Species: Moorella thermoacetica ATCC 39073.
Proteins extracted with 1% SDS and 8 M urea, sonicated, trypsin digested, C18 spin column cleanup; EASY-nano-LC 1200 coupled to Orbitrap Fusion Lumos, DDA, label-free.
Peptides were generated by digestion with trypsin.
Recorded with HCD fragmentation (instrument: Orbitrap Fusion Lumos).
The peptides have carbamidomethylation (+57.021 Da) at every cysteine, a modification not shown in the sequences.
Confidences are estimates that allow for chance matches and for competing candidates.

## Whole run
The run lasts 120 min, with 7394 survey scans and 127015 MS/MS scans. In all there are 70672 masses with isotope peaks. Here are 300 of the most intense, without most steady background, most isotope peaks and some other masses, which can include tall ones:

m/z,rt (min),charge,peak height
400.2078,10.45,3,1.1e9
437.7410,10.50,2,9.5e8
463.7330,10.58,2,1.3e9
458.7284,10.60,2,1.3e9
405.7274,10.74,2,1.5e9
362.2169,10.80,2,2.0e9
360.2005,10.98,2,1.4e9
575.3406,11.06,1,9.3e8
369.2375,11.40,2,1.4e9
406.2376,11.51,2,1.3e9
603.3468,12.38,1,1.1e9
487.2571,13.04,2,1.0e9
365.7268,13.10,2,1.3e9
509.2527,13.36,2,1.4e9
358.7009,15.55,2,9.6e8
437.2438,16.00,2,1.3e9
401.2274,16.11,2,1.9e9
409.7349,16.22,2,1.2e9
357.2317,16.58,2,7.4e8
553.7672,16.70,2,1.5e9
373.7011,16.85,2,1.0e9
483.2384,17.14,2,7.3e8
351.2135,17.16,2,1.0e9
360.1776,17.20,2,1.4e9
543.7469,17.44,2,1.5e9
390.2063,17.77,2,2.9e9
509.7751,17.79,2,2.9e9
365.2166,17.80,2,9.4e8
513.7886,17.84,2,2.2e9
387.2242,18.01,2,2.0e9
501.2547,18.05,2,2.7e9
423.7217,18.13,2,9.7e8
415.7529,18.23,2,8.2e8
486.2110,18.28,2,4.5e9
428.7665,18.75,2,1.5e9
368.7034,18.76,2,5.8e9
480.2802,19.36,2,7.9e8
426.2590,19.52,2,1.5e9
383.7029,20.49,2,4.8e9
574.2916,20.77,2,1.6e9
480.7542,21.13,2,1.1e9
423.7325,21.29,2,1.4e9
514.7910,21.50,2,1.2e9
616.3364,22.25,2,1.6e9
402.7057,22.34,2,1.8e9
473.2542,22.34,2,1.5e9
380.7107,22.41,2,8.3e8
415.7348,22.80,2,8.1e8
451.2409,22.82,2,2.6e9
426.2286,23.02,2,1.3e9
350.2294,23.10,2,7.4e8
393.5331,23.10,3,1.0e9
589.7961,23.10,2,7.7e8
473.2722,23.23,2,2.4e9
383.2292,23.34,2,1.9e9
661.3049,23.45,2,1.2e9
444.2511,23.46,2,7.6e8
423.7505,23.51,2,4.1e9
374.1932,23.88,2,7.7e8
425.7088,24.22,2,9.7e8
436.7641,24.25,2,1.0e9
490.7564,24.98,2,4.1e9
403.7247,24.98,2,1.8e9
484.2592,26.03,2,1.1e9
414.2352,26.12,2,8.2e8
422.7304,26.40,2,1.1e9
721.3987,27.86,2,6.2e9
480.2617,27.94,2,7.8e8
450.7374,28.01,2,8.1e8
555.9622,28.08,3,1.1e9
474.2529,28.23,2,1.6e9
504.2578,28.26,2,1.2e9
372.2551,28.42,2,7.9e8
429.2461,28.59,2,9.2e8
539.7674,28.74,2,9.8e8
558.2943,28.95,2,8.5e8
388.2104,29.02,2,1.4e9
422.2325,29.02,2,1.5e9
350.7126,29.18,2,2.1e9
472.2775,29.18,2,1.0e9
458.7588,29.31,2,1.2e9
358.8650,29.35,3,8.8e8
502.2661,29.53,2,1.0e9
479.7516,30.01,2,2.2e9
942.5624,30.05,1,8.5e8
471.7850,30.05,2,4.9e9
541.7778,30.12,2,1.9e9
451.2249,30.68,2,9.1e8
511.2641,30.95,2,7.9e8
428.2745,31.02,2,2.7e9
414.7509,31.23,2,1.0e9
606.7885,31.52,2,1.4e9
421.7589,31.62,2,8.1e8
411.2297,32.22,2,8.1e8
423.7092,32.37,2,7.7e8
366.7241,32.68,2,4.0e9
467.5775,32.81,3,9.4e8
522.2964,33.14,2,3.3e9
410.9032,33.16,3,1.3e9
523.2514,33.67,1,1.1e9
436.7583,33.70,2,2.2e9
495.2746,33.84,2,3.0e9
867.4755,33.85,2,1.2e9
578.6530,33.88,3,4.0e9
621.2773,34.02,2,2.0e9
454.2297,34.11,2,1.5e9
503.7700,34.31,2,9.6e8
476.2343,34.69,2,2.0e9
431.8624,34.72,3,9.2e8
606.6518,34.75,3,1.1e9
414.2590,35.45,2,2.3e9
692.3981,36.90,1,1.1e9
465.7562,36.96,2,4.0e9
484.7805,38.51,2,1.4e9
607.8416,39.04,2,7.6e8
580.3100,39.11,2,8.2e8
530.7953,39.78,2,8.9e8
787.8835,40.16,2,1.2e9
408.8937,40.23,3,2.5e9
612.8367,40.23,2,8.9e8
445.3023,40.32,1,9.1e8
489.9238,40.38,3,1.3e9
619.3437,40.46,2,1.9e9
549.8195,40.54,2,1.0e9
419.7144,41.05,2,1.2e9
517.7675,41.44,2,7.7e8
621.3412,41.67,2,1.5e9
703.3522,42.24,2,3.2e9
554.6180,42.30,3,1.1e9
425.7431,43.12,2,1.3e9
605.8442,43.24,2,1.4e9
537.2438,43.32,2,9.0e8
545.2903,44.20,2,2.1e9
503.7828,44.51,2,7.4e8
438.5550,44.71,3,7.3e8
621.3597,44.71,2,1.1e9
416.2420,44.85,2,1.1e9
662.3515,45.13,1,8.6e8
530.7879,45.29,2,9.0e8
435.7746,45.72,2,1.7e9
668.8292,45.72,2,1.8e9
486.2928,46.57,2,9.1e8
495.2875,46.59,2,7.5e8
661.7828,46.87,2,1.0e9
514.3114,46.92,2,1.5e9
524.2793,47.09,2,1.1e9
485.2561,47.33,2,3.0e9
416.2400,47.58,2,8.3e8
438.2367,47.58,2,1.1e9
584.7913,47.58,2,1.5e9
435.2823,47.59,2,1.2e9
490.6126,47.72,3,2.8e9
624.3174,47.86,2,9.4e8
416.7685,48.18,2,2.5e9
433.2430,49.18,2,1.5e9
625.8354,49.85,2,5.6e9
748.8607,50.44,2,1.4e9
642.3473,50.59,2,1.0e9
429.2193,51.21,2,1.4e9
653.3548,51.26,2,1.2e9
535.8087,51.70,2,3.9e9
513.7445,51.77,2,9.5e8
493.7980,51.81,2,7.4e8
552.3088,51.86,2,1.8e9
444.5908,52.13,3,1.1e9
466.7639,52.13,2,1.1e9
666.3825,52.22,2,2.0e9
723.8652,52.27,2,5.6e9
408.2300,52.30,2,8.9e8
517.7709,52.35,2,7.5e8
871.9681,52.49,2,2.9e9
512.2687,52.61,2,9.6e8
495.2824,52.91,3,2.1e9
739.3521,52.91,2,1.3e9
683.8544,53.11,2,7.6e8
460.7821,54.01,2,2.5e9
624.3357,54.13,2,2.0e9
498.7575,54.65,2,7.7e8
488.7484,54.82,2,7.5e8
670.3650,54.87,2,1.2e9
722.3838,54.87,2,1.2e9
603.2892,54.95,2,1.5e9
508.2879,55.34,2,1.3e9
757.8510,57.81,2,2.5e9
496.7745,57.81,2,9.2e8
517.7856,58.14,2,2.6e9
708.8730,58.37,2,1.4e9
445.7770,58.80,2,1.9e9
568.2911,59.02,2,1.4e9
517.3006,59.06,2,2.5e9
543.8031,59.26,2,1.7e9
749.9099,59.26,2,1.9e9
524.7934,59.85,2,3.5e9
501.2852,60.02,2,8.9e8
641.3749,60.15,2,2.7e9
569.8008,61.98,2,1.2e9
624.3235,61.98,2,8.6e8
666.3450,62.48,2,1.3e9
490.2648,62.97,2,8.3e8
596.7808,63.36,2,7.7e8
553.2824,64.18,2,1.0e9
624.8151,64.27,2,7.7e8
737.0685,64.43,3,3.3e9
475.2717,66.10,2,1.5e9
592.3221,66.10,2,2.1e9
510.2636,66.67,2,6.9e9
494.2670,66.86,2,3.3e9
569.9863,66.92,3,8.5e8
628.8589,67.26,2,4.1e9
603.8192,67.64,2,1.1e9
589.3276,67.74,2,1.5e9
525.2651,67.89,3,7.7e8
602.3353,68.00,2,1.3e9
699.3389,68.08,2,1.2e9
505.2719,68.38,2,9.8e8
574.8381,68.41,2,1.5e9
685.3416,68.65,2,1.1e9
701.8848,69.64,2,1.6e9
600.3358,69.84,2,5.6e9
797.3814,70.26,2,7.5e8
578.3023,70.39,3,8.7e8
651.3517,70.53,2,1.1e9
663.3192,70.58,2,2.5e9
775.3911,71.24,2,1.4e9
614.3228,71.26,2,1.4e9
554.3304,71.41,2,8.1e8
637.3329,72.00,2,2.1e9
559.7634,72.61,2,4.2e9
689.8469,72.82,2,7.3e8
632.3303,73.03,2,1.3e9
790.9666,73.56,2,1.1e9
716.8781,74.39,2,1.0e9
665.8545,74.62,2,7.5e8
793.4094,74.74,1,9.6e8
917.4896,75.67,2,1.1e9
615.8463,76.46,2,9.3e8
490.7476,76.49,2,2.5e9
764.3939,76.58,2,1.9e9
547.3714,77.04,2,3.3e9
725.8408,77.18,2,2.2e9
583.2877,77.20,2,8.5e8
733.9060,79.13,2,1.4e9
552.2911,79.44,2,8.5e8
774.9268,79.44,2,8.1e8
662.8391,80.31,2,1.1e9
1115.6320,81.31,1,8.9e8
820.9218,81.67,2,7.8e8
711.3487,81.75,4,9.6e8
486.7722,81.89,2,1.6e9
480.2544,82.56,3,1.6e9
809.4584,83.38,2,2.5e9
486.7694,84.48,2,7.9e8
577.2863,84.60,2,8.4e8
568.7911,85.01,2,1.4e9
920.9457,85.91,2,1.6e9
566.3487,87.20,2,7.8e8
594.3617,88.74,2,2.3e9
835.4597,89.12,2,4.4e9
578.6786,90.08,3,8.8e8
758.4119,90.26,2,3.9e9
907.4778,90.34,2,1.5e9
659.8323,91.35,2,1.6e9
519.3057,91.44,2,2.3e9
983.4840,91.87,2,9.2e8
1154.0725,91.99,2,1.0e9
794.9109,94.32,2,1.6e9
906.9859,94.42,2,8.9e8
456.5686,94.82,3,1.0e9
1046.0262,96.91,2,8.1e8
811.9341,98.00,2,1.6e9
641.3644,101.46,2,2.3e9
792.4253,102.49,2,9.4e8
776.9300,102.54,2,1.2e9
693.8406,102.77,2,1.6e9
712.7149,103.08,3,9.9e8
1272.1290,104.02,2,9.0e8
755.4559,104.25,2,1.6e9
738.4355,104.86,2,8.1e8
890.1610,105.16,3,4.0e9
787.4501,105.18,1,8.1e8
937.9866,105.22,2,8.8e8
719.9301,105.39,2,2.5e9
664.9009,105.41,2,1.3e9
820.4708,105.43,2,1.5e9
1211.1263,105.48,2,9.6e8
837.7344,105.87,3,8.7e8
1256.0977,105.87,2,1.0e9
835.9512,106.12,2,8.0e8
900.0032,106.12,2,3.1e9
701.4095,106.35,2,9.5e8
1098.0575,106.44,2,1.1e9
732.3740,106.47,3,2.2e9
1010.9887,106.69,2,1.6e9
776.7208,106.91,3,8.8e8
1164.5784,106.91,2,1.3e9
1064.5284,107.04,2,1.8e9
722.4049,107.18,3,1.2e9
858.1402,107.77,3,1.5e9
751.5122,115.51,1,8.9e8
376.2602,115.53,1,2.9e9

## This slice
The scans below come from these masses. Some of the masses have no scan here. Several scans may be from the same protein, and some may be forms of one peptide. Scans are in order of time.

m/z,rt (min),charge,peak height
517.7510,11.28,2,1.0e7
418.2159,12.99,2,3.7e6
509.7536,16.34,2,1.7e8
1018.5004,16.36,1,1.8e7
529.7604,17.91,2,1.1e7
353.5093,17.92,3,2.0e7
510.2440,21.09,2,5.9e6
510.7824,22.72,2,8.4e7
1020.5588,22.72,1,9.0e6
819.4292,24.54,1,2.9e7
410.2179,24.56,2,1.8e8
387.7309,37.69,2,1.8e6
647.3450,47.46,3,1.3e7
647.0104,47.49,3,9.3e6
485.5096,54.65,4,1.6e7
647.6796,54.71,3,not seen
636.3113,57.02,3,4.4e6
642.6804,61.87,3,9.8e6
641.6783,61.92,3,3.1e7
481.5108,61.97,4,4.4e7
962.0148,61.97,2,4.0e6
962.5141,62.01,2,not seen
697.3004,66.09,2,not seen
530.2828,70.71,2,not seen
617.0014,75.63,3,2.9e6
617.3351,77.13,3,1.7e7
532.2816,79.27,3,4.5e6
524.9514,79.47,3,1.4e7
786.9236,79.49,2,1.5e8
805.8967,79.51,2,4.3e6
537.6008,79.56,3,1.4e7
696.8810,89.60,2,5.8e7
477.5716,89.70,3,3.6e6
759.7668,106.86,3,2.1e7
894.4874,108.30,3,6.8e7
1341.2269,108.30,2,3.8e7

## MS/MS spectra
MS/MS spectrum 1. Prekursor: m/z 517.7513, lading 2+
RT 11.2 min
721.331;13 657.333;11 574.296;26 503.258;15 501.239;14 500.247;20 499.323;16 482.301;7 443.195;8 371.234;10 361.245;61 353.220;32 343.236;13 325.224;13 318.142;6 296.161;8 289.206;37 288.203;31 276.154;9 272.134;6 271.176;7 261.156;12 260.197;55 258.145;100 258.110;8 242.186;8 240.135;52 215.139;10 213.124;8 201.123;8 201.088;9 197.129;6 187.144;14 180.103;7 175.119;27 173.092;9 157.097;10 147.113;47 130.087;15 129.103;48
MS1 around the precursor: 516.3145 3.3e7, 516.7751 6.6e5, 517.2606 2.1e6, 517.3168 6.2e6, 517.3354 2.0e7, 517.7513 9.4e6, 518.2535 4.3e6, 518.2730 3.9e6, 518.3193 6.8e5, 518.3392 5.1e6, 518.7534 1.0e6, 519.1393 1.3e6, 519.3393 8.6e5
Likeliest peptide: EALM(ox)AGNANK
Probability correct: 99%
Peak labels: 147.113 = y1; 261.156 = y2; 503.258 = y5; 574.296 = y6; 721.331 = y7; 201.088 = b2; 129.103 = y1-H2O; 130.087 = y1-NH3; 657.333 = y7-CH4SO; 296.161 = b3-H2O; 443.195 = b4-H2O; 173.092 = a2

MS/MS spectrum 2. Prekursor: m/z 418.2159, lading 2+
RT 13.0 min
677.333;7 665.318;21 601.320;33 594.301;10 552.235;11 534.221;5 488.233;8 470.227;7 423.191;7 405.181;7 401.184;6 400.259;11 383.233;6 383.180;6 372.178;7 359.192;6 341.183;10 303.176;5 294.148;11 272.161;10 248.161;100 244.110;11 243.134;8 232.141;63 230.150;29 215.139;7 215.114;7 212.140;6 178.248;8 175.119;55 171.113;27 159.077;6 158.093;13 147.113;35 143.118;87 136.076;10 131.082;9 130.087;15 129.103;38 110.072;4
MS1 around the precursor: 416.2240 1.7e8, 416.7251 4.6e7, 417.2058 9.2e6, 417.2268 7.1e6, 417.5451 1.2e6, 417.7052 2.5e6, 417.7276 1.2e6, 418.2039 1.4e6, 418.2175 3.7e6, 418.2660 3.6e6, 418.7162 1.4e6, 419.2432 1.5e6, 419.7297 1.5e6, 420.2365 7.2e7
Likeliest peptide: AVLEEM(ox)K
Probability correct: 99%
Peak labels: 147.113 = y1; 294.148 = y2; 423.191 = y3; 552.235 = y4; 665.318 = y5; 171.113 = b2; 129.103 = y1-H2O; 130.087 = y1-NH3; 230.150 = y2-CH4SO; 359.192 = y3-CH4SO; 405.181 = y3-H2O; 488.233 = y4-CH4SO; 534.221 = y4-H2O; 601.320 = y5-CH4SO; 143.118 = a2; 372.178 = internal-LEE

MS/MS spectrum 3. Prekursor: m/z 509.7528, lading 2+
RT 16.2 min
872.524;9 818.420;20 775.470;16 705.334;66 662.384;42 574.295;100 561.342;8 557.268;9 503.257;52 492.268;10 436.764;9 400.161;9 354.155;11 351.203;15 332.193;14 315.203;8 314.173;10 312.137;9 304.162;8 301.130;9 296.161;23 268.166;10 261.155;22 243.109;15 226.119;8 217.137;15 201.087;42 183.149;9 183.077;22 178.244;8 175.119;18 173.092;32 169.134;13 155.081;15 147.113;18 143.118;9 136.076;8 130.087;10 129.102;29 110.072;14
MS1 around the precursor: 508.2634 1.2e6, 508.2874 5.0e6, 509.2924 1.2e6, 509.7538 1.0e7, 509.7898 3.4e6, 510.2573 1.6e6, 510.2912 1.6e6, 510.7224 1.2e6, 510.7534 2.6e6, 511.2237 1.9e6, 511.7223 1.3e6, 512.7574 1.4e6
Relative to scan 1, the neutral mass is about 16.00 Da lighter. The peaks in common include that scan's b2, y1, y2, y5 and y6. Moved by the same mass: scan 1's y7 to 705.334.
Likeliest peptide: EALMAGNANK
Probability correct: 99%
Peak labels: 147.113 = y1; 261.155 = y2; 332.193 = y3; 503.257 = y5; 574.295 = y6; 705.334 = y7; 818.420 = y8; 201.087 = b2; 314.173 = b3; 129.102 = y1-H2O; 130.087 = y1-NH3; 557.268 = y6-NH3; 183.077 = b2-H2O; 296.161 = b3-H2O; 173.092 = a2; 243.109 = internal-AGN

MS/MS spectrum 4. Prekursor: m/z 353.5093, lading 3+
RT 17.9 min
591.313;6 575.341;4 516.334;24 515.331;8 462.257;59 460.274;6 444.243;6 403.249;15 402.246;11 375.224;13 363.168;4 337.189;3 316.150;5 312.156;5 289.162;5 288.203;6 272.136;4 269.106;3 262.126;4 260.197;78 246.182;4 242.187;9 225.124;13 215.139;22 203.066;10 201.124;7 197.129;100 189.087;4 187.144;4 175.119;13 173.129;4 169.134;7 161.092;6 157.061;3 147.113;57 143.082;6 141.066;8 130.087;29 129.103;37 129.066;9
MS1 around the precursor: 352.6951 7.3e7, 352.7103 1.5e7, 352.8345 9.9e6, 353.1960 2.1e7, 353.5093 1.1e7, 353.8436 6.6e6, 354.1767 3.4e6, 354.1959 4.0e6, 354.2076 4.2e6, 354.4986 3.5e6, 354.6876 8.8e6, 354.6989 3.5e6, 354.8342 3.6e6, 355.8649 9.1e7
Likeliest peptide: AMHAGMDVVK
Probability correct: 99%
Peak labels: 147.113 = y1; 246.182 = y2; 173.129 = y3^2; 460.274 = y4; 591.313 = y5; 129.103 = y1-H2O; 130.087 = y1-NH3

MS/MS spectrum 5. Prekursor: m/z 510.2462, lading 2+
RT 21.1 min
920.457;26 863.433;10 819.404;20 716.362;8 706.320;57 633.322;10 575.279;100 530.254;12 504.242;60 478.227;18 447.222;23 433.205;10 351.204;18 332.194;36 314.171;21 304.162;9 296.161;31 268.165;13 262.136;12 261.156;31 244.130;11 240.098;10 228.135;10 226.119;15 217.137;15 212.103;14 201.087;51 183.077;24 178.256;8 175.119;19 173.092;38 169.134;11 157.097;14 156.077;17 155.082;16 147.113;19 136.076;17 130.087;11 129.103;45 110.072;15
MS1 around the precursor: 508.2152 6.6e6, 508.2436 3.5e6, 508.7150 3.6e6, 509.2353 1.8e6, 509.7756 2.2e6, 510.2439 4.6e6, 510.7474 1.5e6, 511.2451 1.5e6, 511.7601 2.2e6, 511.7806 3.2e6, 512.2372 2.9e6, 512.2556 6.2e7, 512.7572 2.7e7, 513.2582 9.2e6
Against scan 3, the neutral mass is about 0.99 Da heavier. Shared peaks include that scan's b2, b3, y1, y2 and y3. Shifted by that mass: scan 3's y5 to 504.242, y6 to 575.279, y7 to 706.320, y8 to 819.404.
Likeliest peptide: EALMAGN(deam)ANK
Probability correct: 95%
Peak labels: 147.113 = y1; 261.156 = y2; 332.194 = y3; 447.222 = y4; 504.242 = y5; 575.279 = y6; 706.320 = y7; 819.404 = y8; 201.087 = b2; 314.171 = b3; 129.103 = y1-H2O; 130.087 = y1-NH3; 244.130 = y2-NH3; 183.077 = b2-H2O; 296.161 = b3-H2O; 173.092 = a2

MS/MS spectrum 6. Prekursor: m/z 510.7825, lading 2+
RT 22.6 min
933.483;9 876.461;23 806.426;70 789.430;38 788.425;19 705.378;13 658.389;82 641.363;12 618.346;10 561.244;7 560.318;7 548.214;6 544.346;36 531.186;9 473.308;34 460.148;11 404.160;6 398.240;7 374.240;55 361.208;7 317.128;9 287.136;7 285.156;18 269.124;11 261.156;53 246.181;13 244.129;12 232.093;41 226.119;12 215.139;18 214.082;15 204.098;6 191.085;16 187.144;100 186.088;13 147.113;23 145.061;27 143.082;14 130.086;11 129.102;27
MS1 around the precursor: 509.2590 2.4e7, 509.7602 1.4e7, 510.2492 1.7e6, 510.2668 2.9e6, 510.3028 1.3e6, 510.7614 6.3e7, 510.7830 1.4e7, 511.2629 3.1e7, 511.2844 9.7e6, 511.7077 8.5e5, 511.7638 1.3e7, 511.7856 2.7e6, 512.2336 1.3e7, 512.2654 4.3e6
Likeliest peptide: TITSGTVDVK
Probability correct: 99%
Peak labels: 147.113 = y1; 246.181 = y2; 361.208 = y3; 618.346 = y6; 705.378 = y7; 806.426 = y8; 215.139 = b2; 129.102 = y1-H2O; 130.086 = y1-NH3; 187.144 = a2
Probably mixed in: SGSMNAVLNK, charge 2, m/z 510.76; its peaks: 145.061 = b2; 232.093 = b3; 261.156 = y2; 374.240 = y3; 473.308 = y4; 544.346 = y5; 548.214 = b6; 658.389 = y6; 789.430 = y7; 876.461 = y8; 933.483 = y9

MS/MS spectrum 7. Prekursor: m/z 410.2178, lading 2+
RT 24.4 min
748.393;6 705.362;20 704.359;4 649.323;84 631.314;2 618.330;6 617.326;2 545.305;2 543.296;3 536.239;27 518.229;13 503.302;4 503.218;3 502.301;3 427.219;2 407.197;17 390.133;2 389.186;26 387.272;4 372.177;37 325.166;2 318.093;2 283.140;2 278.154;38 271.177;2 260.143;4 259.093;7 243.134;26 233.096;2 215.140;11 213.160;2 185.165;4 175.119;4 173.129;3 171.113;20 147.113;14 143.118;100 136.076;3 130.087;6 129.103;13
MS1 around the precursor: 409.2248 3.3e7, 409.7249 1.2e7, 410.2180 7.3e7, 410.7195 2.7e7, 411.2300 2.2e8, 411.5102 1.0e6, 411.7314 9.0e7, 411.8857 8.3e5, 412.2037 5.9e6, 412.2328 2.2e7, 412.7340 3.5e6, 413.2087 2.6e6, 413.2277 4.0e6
Relative to scan 2, the neutral mass is about 16.00 Da lighter. The peaks in common include that scan's b2 and y1. Shifted by that mass: scan 2's y2 to 278.154, y3 to 407.197, y4 to 536.239, y5 to 649.323.
Likeliest peptide: AVLEEMK
Probability correct: 99%
Peak labels: 147.113 = y1; 278.154 = y2; 407.197 = y3; 536.239 = y4; 649.323 = y5; 325.166 = y5^2; 748.393 = y6; 171.113 = b2; 129.103 = y1-H2O; 130.087 = y1-NH3; 260.143 = y2-H2O; 389.186 = y3-H2O; 518.229 = y4-H2O; 631.314 = y5-H2O; 143.118 = a2; 185.165 = internal-VL-CO; 213.160 = internal-VL; 215.140 = internal-LE-CO; 243.134 = internal-LE; 259.093 = internal-EE; 372.177 = internal-LEE; 390.133 = internal-EEM; 503.218 = internal-LEEM
Probably mixed in: ISDDVIR, charge 2, m/z 409.22; its peaks: 175.119 = y1; 387.272 = y3; 502.301 = y4; 617.326 = y5; 704.359 = y6

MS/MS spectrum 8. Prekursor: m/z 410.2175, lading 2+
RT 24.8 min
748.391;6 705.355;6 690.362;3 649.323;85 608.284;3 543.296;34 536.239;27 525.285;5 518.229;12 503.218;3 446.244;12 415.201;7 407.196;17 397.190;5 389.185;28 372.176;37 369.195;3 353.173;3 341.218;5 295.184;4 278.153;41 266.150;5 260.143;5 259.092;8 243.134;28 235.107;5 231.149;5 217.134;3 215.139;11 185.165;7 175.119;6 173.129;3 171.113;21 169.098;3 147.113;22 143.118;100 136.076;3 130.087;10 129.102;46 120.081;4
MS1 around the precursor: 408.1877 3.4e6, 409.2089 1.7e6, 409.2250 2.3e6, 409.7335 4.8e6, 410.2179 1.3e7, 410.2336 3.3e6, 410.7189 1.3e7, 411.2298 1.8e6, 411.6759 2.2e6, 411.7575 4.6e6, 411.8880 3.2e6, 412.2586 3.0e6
The same precursor as scan 7 and at about the same time. Shared peaks include scan 7's b2, y1, y2, y3, y4, y5 and y6.
Likeliest peptide: AVLEEMK
Probability correct: 99%
Peak labels: 147.113 = y1; 278.153 = y2; 407.196 = y3; 536.239 = y4; 649.323 = y5; 748.391 = y6; 171.113 = b2; 129.102 = y1-H2O; 130.087 = y1-NH3; 260.143 = y2-H2O; 389.185 = y3-H2O; 518.229 = y4-H2O; 143.118 = a2; 215.139 = internal-LE-CO; 243.134 = internal-LE; 259.092 = internal-EE; 372.176 = internal-LEE; 503.218 = internal-LEEM

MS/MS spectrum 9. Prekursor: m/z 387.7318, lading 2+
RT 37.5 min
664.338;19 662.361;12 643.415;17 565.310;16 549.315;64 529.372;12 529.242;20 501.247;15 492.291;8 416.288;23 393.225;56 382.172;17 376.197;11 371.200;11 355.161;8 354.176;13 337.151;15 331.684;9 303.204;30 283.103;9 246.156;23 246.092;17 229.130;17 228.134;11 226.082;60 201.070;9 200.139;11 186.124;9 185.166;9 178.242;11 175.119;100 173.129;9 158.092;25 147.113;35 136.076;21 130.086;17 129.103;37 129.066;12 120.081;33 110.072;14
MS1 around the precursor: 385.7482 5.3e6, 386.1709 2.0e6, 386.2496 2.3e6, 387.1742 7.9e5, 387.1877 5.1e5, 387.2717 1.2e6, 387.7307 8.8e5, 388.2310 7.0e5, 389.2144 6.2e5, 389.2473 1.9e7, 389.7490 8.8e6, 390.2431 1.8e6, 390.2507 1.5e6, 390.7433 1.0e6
Likeliest peptide: MNIIGVK
Probability correct: 99%
Peak labels: 147.113 = y1; 303.204 = y3; 416.288 = y4; 529.372 = y5; 643.415 = y6; 246.092 = b2; 129.103 = y1-H2O; 130.086 = y1-NH3

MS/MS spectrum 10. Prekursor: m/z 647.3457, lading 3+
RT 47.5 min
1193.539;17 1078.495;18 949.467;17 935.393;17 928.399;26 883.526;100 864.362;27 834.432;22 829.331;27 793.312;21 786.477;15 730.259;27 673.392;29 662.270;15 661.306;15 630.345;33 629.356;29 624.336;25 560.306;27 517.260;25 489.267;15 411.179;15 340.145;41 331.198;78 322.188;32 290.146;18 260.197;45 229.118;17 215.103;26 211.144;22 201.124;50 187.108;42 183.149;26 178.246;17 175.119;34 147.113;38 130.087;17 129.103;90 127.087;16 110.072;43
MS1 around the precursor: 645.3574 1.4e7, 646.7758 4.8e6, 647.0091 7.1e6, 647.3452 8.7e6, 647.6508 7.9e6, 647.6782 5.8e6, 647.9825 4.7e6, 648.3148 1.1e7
Likeliest peptide: AMHAGM(ox)DVVKPLLAGGDIK isolated at M+1
Probability correct: 99%
Peak labels: 147.113 = y1; 260.197 = y2; 489.267 = y5; 560.306 = y6; 673.392 = y7; 786.477 = y8; 883.526 = y9; 340.145 = b3; 411.179 = b4; 730.259 = b7; 829.331 = b8; 928.399 = b9; 129.103 = y1-H2O; 130.087 = y1-NH3; 110.072 = imm. H

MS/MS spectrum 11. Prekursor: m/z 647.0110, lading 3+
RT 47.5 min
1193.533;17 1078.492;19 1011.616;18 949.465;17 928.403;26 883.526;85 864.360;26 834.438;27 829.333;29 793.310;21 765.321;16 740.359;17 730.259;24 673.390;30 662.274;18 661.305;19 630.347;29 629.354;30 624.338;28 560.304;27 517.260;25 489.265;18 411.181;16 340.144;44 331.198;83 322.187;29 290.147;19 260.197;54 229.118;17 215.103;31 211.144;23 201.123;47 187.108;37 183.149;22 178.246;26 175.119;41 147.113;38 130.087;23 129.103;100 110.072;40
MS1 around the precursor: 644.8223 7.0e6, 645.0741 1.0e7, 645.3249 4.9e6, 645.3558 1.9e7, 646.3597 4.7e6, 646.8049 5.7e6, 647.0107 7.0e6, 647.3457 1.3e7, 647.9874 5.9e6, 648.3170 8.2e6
Likeliest peptide: AMHAGM(ox)DVVKPLLAGGDIK
Probability correct: 99%
Peak labels: 147.113 = y1; 260.197 = y2; 489.265 = y5; 560.304 = y6; 673.390 = y7; 883.526 = y9; 1011.616 = y10; 340.144 = b3; 411.181 = b4; 730.259 = b7; 829.333 = b8; 928.403 = b9; 129.103 = y1-H2O; 130.087 = y1-NH3; 110.072 = imm. H

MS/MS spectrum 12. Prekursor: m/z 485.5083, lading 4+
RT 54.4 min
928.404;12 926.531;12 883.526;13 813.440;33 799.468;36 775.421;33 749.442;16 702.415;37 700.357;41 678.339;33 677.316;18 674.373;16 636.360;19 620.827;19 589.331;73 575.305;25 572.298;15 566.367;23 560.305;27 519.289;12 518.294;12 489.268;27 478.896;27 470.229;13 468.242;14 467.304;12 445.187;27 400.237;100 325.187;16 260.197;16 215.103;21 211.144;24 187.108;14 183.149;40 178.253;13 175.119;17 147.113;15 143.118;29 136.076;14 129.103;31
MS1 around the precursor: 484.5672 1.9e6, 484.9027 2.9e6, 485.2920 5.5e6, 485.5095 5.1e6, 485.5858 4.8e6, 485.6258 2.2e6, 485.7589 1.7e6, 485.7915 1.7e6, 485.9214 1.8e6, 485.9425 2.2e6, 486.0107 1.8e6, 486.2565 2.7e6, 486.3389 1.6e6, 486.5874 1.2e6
The same neutral mass as scan 11, at another charge, but 7 min later. Shared peaks include that scan's b9, y1, y2, y5, y6 and y9.
Likeliest peptide: AMHAGM(ox)DVVKPLLAGGDIK
Probability correct: 55%
Alternatives: AM(ox)HAGMDVVKPLLAGGDIK (35%)
Positional isomers that this scan does not fully resolve.
Peak labels (top candidate): 147.113 = y1; 260.197 = y2; 489.268 = y5; 560.305 = y6; 883.526 = y9; 928.404 = b9; 129.103 = y1-H2O
Probably mixed in: VDADQLIQLM(ox)HR, charge 3, m/z 485.59; its peaks: 175.119 = y1; 215.103 = b2; 572.298 = y4; 700.357 = y5; 813.440 = y6; 926.531 = y7

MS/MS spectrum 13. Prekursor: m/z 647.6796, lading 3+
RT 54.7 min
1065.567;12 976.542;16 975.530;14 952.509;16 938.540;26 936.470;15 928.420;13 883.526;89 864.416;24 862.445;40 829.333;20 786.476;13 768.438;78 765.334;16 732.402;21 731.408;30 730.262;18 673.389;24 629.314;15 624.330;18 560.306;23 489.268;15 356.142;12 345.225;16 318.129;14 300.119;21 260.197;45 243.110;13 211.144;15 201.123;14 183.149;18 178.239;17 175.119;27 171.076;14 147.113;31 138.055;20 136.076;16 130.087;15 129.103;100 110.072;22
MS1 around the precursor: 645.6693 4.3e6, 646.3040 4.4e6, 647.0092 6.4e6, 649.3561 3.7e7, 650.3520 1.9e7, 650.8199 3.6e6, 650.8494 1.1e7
Likeliest peptide: AM(ox)HAGMDVVKPLLAGGDIK isolated at M+2
Probability correct: 90%
Alternatives: AMHAGM(ox)DVVKPLLAGGDIK isolated at M+2 (10%)
Positional isomers that this scan does not fully resolve.
Peak labels (top candidate): 147.113 = y1; 260.197 = y2; 489.268 = y5; 560.306 = y6; 673.389 = y7; 786.476 = y8; 883.526 = y9; 356.142 = b3; 730.262 = b7; 829.333 = b8; 129.103 = y1-H2O; 130.087 = y1-NH3; 765.334 = b8-CH4SO; 110.072 = imm. H

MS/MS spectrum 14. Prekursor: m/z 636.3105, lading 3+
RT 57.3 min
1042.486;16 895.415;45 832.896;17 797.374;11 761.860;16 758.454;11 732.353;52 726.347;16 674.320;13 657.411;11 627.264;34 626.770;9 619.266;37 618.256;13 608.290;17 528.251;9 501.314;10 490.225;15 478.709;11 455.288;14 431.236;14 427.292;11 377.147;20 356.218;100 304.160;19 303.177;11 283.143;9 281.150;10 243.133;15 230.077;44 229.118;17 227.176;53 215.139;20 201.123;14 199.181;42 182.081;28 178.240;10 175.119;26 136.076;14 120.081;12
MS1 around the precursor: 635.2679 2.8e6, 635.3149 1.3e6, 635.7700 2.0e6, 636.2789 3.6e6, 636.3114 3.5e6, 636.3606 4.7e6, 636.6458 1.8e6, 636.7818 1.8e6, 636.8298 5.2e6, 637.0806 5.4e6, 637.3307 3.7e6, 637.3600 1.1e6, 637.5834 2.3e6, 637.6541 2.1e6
Likeliest peptide: ELAAAGVEVVYDDRDER
Probability correct: 90%
Peak labels: 175.119 = y1; 304.160 = y2; 726.347 = y12^2; 761.860 = y13^2; 797.374 = y14^2; 832.896 = y15^2; 243.133 = b2; 215.139 = a2; 136.076 = imm. Y

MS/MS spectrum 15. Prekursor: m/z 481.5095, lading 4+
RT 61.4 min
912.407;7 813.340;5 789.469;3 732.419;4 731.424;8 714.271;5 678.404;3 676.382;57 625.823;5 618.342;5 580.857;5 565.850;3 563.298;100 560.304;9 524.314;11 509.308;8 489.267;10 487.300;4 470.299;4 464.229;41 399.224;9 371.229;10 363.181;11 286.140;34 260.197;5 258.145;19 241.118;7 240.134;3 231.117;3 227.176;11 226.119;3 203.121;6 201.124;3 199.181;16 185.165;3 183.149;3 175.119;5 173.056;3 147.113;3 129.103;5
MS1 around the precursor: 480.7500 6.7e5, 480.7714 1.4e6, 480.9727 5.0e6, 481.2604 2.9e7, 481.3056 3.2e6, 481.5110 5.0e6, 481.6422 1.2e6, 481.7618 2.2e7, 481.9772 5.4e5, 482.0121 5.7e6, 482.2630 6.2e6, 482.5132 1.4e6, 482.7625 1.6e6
Relative to scan 11, this peptide measures about 16.00 Da lighter. Recurring here: that scan's y1, y2, y5 and y6. Shifted by that mass: scan 11's b7 to 714.271, b8 to 813.340, b9 to 912.407.
Likeliest peptide: AMHAGMDVVKPLLAGGDIK
Probability correct: 90%
Peak labels: 147.113 = y1; 260.197 = y2; 489.267 = y5; 560.304 = y6; 714.271 = b7; 813.340 = b8; 912.407 = b9; 625.823 = b12^2; 129.103 = y1-H2O

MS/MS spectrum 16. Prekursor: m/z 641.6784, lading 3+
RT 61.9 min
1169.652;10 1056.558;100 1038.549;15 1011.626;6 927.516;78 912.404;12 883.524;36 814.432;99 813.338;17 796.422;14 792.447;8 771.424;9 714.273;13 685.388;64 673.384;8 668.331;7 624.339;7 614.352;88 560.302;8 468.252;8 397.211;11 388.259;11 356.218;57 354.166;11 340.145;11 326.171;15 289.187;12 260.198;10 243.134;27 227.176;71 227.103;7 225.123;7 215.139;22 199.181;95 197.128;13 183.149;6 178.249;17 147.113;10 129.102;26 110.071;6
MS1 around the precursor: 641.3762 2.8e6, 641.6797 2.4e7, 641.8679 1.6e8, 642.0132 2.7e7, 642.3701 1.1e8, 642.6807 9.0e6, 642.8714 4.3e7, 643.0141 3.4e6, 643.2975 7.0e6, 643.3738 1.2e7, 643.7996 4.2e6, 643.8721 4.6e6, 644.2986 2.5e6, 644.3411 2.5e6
The same neutral mass as scan 15, in a different charge state and at about the same time. Recurring here: scan 15's b7, b8, b9, y1, y2 and y6.
Likeliest peptide: AMHAGMDVVKPLLAGGDIK
Probability correct: 90%
Peak labels: 147.113 = y1; 260.198 = y2; 560.302 = y6; 673.384 = y7; 883.524 = y9; 1011.626 = y10; 792.447 = y16^2; 340.145 = b3; 714.273 = b7; 813.338 = b8; 912.404 = b9; 129.102 = y1-H2O; 110.071 = imm. H
Probably mixed in: LLEIEAPEVAAK, charge 2, m/z 641.87; its peaks: 227.176 = b2; 289.187 = y3; 356.218 = b3; 388.259 = y4; 614.352 = y6; 685.388 = y7; 814.432 = y8; 927.516 = y9; 1056.558 = y10

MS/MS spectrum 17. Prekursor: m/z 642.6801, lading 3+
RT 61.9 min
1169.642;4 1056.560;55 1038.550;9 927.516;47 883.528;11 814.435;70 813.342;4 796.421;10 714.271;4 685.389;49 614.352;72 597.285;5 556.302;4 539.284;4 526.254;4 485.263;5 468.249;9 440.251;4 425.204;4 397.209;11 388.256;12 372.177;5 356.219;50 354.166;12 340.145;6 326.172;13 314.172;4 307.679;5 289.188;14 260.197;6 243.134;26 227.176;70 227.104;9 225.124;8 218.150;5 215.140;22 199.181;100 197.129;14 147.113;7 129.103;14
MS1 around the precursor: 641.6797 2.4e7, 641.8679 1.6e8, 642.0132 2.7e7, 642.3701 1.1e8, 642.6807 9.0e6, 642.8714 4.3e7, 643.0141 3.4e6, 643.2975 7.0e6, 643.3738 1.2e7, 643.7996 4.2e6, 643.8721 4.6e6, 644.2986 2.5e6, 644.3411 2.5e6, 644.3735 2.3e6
Likeliest peptide: AMHAGMDVVKPLLAGGDIK isolated at M+3
Probability correct: 80%
Peak labels: 147.113 = y1; 260.197 = y2; 883.528 = y9; 340.145 = b3; 714.271 = b7; 813.342 = b8; 129.103 = y1-H2O

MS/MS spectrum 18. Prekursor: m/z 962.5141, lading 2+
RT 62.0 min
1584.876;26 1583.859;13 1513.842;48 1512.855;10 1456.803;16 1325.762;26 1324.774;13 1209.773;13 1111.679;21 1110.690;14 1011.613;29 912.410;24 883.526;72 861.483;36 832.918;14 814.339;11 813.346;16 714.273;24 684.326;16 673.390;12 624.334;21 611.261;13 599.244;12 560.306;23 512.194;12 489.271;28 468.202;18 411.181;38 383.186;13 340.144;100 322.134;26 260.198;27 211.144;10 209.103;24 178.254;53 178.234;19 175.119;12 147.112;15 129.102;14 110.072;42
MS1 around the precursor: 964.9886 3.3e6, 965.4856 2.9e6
Likeliest peptide: AMHAGMDVVKPLLAGGDIK isolated at M+1
Probability correct: 99%
Peak labels: 147.112 = y1; 260.198 = y2; 489.271 = y5; 560.306 = y6; 673.390 = y7; 883.526 = y9; 1011.613 = y10; 1110.690 = y11; 1209.773 = y12; 1324.774 = y13; 1512.855 = y15; 340.144 = b3; 411.181 = b4; 468.202 = b5; 599.244 = b6; 714.273 = b7; 813.346 = b8; 912.410 = b9; 129.102 = y1-H2O; 322.134 = b3-H2O; 383.186 = a4; 209.103 = internal-HA; 211.144 = internal-PL; 110.072 = imm. H

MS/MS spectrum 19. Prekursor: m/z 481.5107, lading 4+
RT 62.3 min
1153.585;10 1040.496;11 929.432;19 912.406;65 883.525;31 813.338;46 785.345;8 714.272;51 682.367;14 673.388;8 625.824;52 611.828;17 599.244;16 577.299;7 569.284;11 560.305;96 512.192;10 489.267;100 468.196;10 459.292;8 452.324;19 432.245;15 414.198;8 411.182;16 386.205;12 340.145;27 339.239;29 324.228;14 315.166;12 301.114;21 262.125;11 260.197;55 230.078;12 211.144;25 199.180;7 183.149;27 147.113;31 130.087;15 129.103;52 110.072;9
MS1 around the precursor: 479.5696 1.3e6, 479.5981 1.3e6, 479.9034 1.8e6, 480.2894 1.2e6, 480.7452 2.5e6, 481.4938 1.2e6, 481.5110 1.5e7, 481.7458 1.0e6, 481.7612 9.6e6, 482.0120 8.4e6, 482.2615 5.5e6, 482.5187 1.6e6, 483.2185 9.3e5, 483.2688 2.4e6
Same neutral mass as scan 16, at another charge and at about the same time. Recurring here: that scan's b7, b8, b9, y1, y2, y6, y7 and y9.
Likeliest peptide: AMHAGMDVVKPLLAGGDIK
Probability correct: 99%
Peak labels: 147.113 = y1; 260.197 = y2; 432.245 = y4; 489.267 = y5; 560.305 = y6; 673.388 = y7; 883.525 = y9; 340.145 = b3; 411.182 = b4; 599.244 = b6; 714.272 = b7; 813.338 = b8; 912.406 = b9; 1040.496 = b10; 569.284 = b11^2; 625.824 = b12^2; 682.367 = b13^2; 129.103 = y1-H2O; 130.087 = y1-NH3; 785.345 = a8; 183.149 = internal-PL-CO; 211.144 = internal-PL; 230.078 = internal-GGD; 301.114 = internal-AGGD; 324.228 = internal-PLL; 339.239 = internal-KPL; 452.324 = internal-KPLL; 110.072 = imm. H

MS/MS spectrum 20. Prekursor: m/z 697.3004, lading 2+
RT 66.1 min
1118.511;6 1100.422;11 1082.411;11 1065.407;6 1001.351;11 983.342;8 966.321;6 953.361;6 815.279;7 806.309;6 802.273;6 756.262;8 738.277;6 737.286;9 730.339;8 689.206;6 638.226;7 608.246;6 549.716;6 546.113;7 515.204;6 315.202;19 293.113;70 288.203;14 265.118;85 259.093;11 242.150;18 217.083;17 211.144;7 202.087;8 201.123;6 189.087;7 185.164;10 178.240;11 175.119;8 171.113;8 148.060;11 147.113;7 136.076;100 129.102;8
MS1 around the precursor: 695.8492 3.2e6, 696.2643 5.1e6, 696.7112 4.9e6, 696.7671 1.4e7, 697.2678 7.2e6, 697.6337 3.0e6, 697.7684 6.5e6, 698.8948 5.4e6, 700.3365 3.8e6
Likeliest peptide: no reliable match

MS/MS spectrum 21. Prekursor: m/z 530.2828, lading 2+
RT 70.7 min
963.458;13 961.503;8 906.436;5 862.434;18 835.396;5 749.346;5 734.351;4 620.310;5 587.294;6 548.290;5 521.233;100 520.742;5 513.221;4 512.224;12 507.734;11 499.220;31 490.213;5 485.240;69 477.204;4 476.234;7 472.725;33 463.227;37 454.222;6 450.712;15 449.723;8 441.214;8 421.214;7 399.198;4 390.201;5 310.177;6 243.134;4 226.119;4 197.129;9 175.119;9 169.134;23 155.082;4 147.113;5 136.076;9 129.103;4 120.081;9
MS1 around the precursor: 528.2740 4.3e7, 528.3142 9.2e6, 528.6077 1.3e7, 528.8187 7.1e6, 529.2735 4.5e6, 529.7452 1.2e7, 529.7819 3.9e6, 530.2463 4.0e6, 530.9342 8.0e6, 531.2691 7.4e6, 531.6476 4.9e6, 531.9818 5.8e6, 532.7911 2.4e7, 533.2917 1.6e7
Likeliest peptide: no peptide assigned

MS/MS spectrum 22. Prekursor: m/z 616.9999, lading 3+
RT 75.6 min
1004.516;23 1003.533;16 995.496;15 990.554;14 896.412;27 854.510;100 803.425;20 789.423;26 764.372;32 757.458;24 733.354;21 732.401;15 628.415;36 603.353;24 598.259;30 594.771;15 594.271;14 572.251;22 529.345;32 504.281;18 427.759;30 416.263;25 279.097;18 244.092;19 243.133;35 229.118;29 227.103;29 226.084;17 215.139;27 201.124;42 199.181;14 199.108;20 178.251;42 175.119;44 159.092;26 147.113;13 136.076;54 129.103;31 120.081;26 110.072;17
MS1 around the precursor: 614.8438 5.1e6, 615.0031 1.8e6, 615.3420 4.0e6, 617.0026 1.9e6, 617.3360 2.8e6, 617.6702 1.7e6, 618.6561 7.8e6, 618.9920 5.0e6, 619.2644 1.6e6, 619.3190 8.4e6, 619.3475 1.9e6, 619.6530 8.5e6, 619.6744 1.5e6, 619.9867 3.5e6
Likeliest peptide: FKN(deam)NEVYVPEVLVAAR
Probability correct: 50%
Alternatives: FKNN(deam)EVYVPEVLVAAR (50%)
Positional isomers that this scan does not fully resolve.
Peak labels (top candidate): 175.119 = y1; 416.263 = y4; 529.345 = y5; 628.415 = y6; 757.458 = y7; 854.510 = y8; 427.759 = y8^2; 733.354 = b6; 896.412 = b7; 995.496 = b8; 199.108 = internal-PE-CO; 201.124 = internal-EV-CO; 226.084 = internal-NE-H2O; 227.103 = internal-PE; 229.118 = internal-EV; 244.092 = internal-NE; 120.081 = imm. F; 136.076 = imm. Y

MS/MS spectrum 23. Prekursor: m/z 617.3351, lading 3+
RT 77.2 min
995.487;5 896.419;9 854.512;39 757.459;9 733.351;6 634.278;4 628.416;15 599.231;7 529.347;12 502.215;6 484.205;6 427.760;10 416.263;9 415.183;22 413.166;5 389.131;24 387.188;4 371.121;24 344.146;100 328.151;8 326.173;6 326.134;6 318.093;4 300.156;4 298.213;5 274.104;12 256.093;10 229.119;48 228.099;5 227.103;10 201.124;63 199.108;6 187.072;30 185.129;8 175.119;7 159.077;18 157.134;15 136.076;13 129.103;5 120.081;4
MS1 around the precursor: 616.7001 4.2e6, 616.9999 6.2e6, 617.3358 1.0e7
Likeliest peptide: FKN(deam)NEVYVPEVLVAAR isolated at M+1
Probability correct: 45%
Alternatives: FKNN(deam)EVYVPEVLVAAR isolated at M+1 (45%)
Peak labels (top candidate): 175.119 = y1; 416.263 = y4; 529.347 = y5; 628.416 = y6; 757.459 = y7; 854.512 = y8; 427.760 = y8^2; 634.278 = b5; 733.351 = b6; 896.419 = b7; 995.487 = b8; 326.173 = internal-VPE; 120.081 = imm. F; 136.076 = imm. Y

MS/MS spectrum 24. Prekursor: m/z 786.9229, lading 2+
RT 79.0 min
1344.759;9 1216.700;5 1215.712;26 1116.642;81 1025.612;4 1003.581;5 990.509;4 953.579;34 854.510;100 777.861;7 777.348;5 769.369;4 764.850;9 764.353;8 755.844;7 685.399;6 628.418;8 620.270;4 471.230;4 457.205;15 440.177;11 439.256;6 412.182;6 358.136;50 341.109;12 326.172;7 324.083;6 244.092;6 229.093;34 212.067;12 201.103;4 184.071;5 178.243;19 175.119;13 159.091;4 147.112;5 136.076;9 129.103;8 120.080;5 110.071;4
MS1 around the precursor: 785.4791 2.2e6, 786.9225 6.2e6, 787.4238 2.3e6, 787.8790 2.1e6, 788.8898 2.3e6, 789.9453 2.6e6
Likeliest peptide: NNEVYVPEVLVAAR
Probability correct: 99%
Peak labels: 175.119 = y1; 628.418 = y6; 854.510 = y8; 953.579 = y9; 1116.642 = y10; 1215.712 = y11; 1344.759 = y12; 229.093 = b2; 358.136 = b3; 457.205 = b4; 620.270 = b5; 212.067 = b2-NH3; 341.109 = b3-NH3; 440.177 = b4-NH3; 244.092 = internal-NE; 326.172 = internal-VPE; 439.256 = internal-PEVL; 136.076 = imm. Y

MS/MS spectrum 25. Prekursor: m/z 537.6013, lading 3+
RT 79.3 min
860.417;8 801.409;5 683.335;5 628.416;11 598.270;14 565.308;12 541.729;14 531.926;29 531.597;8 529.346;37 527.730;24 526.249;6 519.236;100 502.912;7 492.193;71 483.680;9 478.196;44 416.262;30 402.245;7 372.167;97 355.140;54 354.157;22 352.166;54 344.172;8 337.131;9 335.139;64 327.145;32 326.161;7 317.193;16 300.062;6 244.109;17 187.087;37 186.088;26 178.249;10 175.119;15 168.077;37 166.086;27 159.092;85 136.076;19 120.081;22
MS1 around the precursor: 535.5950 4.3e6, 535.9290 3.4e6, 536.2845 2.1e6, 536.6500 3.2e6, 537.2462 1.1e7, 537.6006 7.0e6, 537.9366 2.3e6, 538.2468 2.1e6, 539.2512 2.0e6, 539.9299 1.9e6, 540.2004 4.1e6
Likeliest peptide: NNEVYVPEVLVAAR with a calcium ion in place of two protons (+37.947 Da); the site is not settled
Probability correct: 40%
Peak labels: 175.119 = y1; 317.193 = y3; 416.262 = y4; 529.346 = y5; 628.416 = y6; 683.335 = y12-NH3^2; 531.597 = parent-H2O^3; 531.926 = parent-NH3^3; 136.076 = imm. Y

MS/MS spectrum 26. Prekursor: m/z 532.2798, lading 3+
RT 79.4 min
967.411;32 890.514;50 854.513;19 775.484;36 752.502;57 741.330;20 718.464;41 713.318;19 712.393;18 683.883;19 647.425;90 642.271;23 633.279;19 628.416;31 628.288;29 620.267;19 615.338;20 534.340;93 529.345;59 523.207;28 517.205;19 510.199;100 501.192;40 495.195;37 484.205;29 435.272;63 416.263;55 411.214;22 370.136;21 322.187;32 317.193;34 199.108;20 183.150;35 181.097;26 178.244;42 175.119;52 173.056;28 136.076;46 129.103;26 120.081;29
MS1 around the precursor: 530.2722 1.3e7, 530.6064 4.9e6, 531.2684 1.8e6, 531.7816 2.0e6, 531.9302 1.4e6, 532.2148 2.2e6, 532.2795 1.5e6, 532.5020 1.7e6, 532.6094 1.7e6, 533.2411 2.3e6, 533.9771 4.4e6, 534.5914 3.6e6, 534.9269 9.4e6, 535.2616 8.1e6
Against scan 24, the neutral mass is about 21.99 Da heavier. The peaks in common include that scan's y1, y6 and y8.
Likeliest peptide: NNEVYVPEVLVAAR with a sodium ion in place of a proton (+21.982 Da); the site is not settled
Probability correct: 90%
Peak labels: 175.119 = y1; 317.193 = y3; 416.263 = y4; 529.345 = y5; 628.416 = y6; 854.513 = y8; 683.883 = y12^2; 741.330 = b6; 967.411 = b8; 136.076 = imm. Y

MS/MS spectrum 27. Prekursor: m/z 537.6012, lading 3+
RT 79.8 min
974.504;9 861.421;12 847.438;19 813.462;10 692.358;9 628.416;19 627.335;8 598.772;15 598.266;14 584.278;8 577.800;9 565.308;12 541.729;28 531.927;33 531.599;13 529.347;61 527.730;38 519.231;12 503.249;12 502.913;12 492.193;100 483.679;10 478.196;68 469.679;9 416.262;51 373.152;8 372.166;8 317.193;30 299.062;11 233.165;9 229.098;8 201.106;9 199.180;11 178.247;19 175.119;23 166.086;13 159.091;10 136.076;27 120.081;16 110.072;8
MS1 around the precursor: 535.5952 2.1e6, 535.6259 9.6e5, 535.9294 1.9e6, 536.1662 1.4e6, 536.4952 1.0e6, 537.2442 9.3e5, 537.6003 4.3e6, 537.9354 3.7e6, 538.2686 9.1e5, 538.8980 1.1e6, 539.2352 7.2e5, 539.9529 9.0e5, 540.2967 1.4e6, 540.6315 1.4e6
Compared with scan 26, this peptide measures about 15.96 Da heavier. The peaks in common include scan 26's y1, y3, y4, y5 and y6.
Likeliest peptide: NNEVYVPEVLVAAR and a potassium ion in place of a proton (+37.956 Da), position not fixed by the fragments
Probability correct: 90%
Peak labels: 175.119 = y1; 317.193 = y3; 416.262 = y4; 529.347 = y5; 628.416 = y6; 577.800 = y10^2; 627.335 = y11^2; 974.504 = y9-NH3; 531.599 = parent-H2O^3; 531.927 = parent-NH3^3; 136.076 = imm. Y

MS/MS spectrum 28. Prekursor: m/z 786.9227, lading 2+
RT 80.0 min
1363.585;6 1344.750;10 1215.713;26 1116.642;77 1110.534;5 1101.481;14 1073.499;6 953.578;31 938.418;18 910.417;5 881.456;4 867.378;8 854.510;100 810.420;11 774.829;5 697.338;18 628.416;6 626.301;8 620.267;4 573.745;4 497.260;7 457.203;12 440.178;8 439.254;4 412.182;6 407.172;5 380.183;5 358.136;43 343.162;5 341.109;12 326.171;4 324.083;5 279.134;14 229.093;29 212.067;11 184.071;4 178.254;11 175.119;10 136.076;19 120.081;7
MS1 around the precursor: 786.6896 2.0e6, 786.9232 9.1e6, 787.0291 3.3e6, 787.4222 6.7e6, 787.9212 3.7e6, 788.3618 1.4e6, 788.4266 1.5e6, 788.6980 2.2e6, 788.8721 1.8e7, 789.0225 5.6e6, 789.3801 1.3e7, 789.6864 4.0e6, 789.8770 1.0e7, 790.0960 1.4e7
Same precursor as scan 24. The peaks in common include that scan's b5, y1, y6, y8, y9, y10, y11 and y12.
Likeliest peptide: NNEVYVPEVLVAAR
Probability correct: 99%
Peak labels: 175.119 = y1; 628.416 = y6; 854.510 = y8; 953.578 = y9; 1116.642 = y10; 1215.713 = y11; 1344.750 = y12; 229.093 = b2; 358.136 = b3; 457.203 = b4; 620.267 = b5; 212.067 = b2-NH3; 341.109 = b3-NH3; 440.178 = b4-NH3; 326.171 = internal-VPE; 343.162 = internal-NEV; 439.254 = internal-PEVL; 136.076 = imm. Y

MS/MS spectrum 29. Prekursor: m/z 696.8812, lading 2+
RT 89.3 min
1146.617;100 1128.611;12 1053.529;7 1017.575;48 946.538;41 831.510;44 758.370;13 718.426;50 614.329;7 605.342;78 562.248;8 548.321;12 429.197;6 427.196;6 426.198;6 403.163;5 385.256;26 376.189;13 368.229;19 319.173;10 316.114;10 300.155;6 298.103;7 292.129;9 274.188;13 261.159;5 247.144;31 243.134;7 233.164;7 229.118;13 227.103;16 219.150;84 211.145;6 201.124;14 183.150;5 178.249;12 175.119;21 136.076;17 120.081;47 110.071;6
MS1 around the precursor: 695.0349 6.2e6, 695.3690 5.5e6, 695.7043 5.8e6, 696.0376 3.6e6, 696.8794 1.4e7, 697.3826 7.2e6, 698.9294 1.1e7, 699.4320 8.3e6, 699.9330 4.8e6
Likeliest peptide: FVEADLIGYPLR
Probability correct: 99%
Peak labels: 175.119 = y1; 385.256 = y3; 548.321 = y4; 605.342 = y5; 718.426 = y6; 831.510 = y7; 946.538 = y8; 1017.575 = y9; 1146.617 = y10; 247.144 = b2; 376.189 = b3; 562.248 = b5; 368.229 = y3-NH3; 1128.611 = y10-H2O; 219.150 = a2; 183.150 = internal-PL-CO; 201.124 = internal-VE-CO; 211.145 = internal-PL; 229.118 = internal-VE; 298.103 = internal-EAD-H2O; 300.155 = internal-VEA; 316.114 = internal-EAD; 429.197 = internal-EADL; 120.081 = imm. F; 136.076 = imm. Y

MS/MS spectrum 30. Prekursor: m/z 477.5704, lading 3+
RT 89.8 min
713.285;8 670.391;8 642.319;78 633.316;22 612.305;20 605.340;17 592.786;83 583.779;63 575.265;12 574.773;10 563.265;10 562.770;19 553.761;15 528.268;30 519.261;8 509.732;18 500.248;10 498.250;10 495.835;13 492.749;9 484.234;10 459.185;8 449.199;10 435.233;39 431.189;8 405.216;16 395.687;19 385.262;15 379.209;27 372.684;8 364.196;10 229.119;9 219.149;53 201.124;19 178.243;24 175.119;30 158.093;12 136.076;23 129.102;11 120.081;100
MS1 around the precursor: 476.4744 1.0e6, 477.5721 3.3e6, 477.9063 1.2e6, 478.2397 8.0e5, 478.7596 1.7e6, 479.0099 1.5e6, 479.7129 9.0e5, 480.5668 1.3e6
Relative to scan 29, this peptide measures about 37.94 Da heavier. The peaks in common include that scan's y1, y3 and y5.
Likeliest peptide: FVEADLIGYPLR with a calcium ion in place of two protons (+37.947 Da); the site is not settled
Probability correct: 90%
Peak labels: 175.119 = y1; 385.262 = y3; 605.340 = y5; 492.749 = y8^2; 528.268 = y9^2; 592.786 = y10^2; 642.319 = y11^2; 713.285 = b6; 158.093 = y1-NH3; 484.234 = y8-NH3^2; 519.261 = y9-H2O^2; 583.779 = y10-H2O^2; 633.316 = y11-H2O^2; 219.149 = a2; 201.124 = internal-VE-CO; 229.119 = internal-VE; 120.081 = imm. F; 136.076 = imm. Y

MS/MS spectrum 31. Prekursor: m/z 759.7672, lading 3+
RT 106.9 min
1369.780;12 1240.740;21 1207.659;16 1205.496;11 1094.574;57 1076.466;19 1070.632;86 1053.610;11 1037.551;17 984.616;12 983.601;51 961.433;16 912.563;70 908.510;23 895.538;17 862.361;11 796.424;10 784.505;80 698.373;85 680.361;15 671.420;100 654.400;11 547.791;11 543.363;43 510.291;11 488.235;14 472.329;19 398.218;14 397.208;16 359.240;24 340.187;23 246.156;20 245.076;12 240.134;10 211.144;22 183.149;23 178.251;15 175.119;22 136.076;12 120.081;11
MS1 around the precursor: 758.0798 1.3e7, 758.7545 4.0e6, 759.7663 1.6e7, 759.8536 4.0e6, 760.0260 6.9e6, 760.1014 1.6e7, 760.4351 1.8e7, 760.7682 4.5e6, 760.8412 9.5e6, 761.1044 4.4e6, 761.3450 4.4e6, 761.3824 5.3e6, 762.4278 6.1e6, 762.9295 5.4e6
Likeliest peptide: KEETPLPLEGLSAQIQALLAR
Probability correct: 99%
Peak labels: 175.119 = y1; 246.156 = y2; 359.240 = y3; 472.329 = y4; 543.363 = y5; 671.420 = y6; 784.505 = y7; 912.563 = y8; 983.601 = y9; 1070.632 = y10; 1240.740 = y12; 1369.780 = y13; 895.538 = y17^2; 488.235 = b4; 698.373 = b6; 398.218 = b7^2; 908.510 = b8; 1037.551 = b9; 1094.574 = b10; 547.791 = b10^2; 1207.659 = b11; 654.400 = y6-NH3; 1053.610 = y10-NH3; 240.134 = b2-H2O; 680.361 = b6-H2O; 183.149 = internal-PL-CO; 211.144 = internal-PL; 340.187 = internal-PLE; 397.208 = internal-PLEG; 510.291 = internal-PLEGL

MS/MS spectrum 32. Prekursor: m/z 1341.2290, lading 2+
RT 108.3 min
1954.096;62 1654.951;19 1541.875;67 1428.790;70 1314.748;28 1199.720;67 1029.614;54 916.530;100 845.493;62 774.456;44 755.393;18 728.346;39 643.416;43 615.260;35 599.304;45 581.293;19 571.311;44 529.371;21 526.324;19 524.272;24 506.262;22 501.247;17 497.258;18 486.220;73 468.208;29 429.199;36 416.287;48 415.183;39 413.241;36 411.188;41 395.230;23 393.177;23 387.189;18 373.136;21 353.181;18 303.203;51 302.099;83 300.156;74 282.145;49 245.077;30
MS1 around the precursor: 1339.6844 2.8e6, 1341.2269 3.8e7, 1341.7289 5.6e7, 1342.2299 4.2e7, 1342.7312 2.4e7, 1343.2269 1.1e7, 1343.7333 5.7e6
Relative to scan 9, this peptide measures about 1906.99 Da heavier. Recurring here: that scan's y3, y4, y5 and y6.
Likeliest peptide: ALDEGIEPTTIINDGLIAAMNIIGVK
Probability correct: 99%
Peak labels: 303.203 = y3; 416.287 = y4; 529.371 = y5; 643.416 = y6; 774.456 = y7; 845.493 = y8; 916.530 = y9; 1029.614 = y10; 1199.720 = y12; 1314.748 = y13; 1428.790 = y14; 1541.875 = y15; 1654.951 = y16; 1954.096 = y19; 300.156 = b3; 429.199 = b4; 486.220 = b5; 599.304 = b6; 728.346 = b7; 282.145 = b3-H2O; 411.188 = b4-H2O; 468.208 = b5-H2O; 581.293 = b6-H2O; 571.311 = a6; 245.077 = internal-DE; 302.099 = internal-DEG; 413.241 = internal-PTTI; 415.183 = internal-LDEG; 526.324 = internal-PTTII

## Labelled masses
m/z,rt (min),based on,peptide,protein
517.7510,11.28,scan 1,EALM(ox)AGNANK,"Corrinoid methyltransferase, Methanosarcina species (Q2RGN1)"
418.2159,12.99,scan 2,AVLEEM(ox)K,"Corrinoid methyltransferase, Methanosarcina species (Q2RGN1)"
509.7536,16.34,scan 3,EALMAGNANK,"Corrinoid methyltransferase, Methanosarcina species (Q2RGN1)"
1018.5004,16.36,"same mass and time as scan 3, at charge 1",EALMAGNANK,"Corrinoid methyltransferase, Methanosarcina species (Q2RGN1)"
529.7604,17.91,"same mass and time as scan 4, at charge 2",AMHAGMDVVK,"Corrinoid methyltransferase, Methanosarcina species (Q2RGN1)"
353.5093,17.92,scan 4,AMHAGMDVVK,"Corrinoid methyltransferase, Methanosarcina species (Q2RGN1)"
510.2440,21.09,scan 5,EALMAGN(deam)ANK,"Corrinoid methyltransferase, Methanosarcina species (Q2RGN1)"
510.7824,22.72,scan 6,TITSGTVDVK,proS
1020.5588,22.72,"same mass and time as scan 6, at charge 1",TITSGTVDVK,proS
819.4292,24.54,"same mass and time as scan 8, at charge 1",AVLEEMK,"Corrinoid methyltransferase, Methanosarcina species (Q2RGN1)"
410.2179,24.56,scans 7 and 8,AVLEEMK,"Corrinoid methyltransferase, Methanosarcina species (Q2RGN1)"
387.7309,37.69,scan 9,MNIIGVK,"Corrinoid methyltransferase, Methanosarcina species (Q2RGN1)"
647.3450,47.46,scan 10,AMHAGM(ox)DVVKPLLAGGDIK isolated at M+1,"Corrinoid methyltransferase, Methanosarcina species (Q2RGN1)"
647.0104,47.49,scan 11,AMHAGM(ox)DVVKPLLAGGDIK,"Corrinoid methyltransferase, Methanosarcina species (Q2RGN1)"
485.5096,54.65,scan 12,AMHAGM(ox)DVVKPLLAGGDIK (site uncertain),"Corrinoid methyltransferase, Methanosarcina species (Q2RGN1)"
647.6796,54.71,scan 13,AM(ox)HAGMDVVKPLLAGGDIK isolated at M+2 (site uncertain),"Corrinoid methyltransferase, Methanosarcina species (Q2RGN1)"
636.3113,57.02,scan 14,ELAAAGVEVVYDDRDER,proS
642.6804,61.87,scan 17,AMHAGMDVVKPLLAGGDIK isolated at M+3 (uncertain),"Corrinoid methyltransferase, Methanosarcina species (Q2RGN1), if the peptide is right"
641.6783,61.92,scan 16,AMHAGMDVVKPLLAGGDIK,"Corrinoid methyltransferase, Methanosarcina species (Q2RGN1)"
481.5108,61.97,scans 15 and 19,AMHAGMDVVKPLLAGGDIK,"Corrinoid methyltransferase, Methanosarcina species (Q2RGN1)"
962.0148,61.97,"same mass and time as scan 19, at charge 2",AMHAGMDVVKPLLAGGDIK,"Corrinoid methyltransferase, Methanosarcina species (Q2RGN1)"
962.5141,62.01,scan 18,AMHAGMDVVKPLLAGGDIK isolated at M+1,"Corrinoid methyltransferase, Methanosarcina species (Q2RGN1)"
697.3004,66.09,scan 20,no label,-
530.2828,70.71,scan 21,no label,-
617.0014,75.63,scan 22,FKN(deam)NEVYVPEVLVAAR (site uncertain),"Corrinoid methyltransferase, Methanosarcina species (Q2RGN1)"
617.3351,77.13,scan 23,FKN(deam)NEVYVPEVLVAAR isolated at M+1 (uncertain),"Corrinoid methyltransferase, Methanosarcina species (Q2RGN1)"
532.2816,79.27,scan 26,"NNEVYVPEVLVAAR and a sodium ion in place of a proton (+21.982 Da), position not fixed by the fragments","Corrinoid methyltransferase, Methanosarcina species (Q2RGN1)"
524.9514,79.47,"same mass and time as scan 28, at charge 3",NNEVYVPEVLVAAR,"Corrinoid methyltransferase, Methanosarcina species (Q2RGN1)"
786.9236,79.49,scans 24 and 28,NNEVYVPEVLVAAR,"Corrinoid methyltransferase, Methanosarcina species (Q2RGN1)"
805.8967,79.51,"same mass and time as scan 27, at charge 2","NNEVYVPEVLVAAR and a potassium ion in place of a proton (+37.956 Da), position not fixed by the fragments","Corrinoid methyltransferase, Methanosarcina species (Q2RGN1)"
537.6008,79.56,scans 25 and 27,"NNEVYVPEVLVAAR plus a potassium ion in place of a proton (+37.956 Da), site not determined","Corrinoid methyltransferase, Methanosarcina species (Q2RGN1)"
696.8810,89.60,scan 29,FVEADLIGYPLR,proS
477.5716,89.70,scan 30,"FVEADLIGYPLR plus a calcium ion in place of two protons (+37.947 Da), site not determined",proS
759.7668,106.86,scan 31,KEETPLPLEGLSAQIQALLAR,proS
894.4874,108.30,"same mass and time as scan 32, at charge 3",ALDEGIEPTTIINDGLIAAMNIIGVK,"Corrinoid methyltransferase, Methanosarcina species (Q2RGN1)"
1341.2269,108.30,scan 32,ALDEGIEPTTIINDGLIAAMNIIGVK,"Corrinoid methyltransferase, Methanosarcina species (Q2RGN1)"

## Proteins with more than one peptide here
- Scans 1, 2, 3, 4, 5, 7, 8, 9, 10, 11, 12, 13, 15, 16, 18, 19, 22, 23, 24, 26, 27, 28 and 32: 8 peptides of Corrinoid methyltransferase, Methanosarcina species (Moth_2116, Q2RGN1). These scans cover residues 2-18 and 26-86 of its 209 residues. Scans 17 and 25 may belong here too.
- Scans 6, 14, 29, 30 and 31: 4 peptides of Proline--tRNA ligase (proS, Q2RJN1). These scans cover residues 494-510, 515-526, 533-542 and 547-567 of its 573 residues.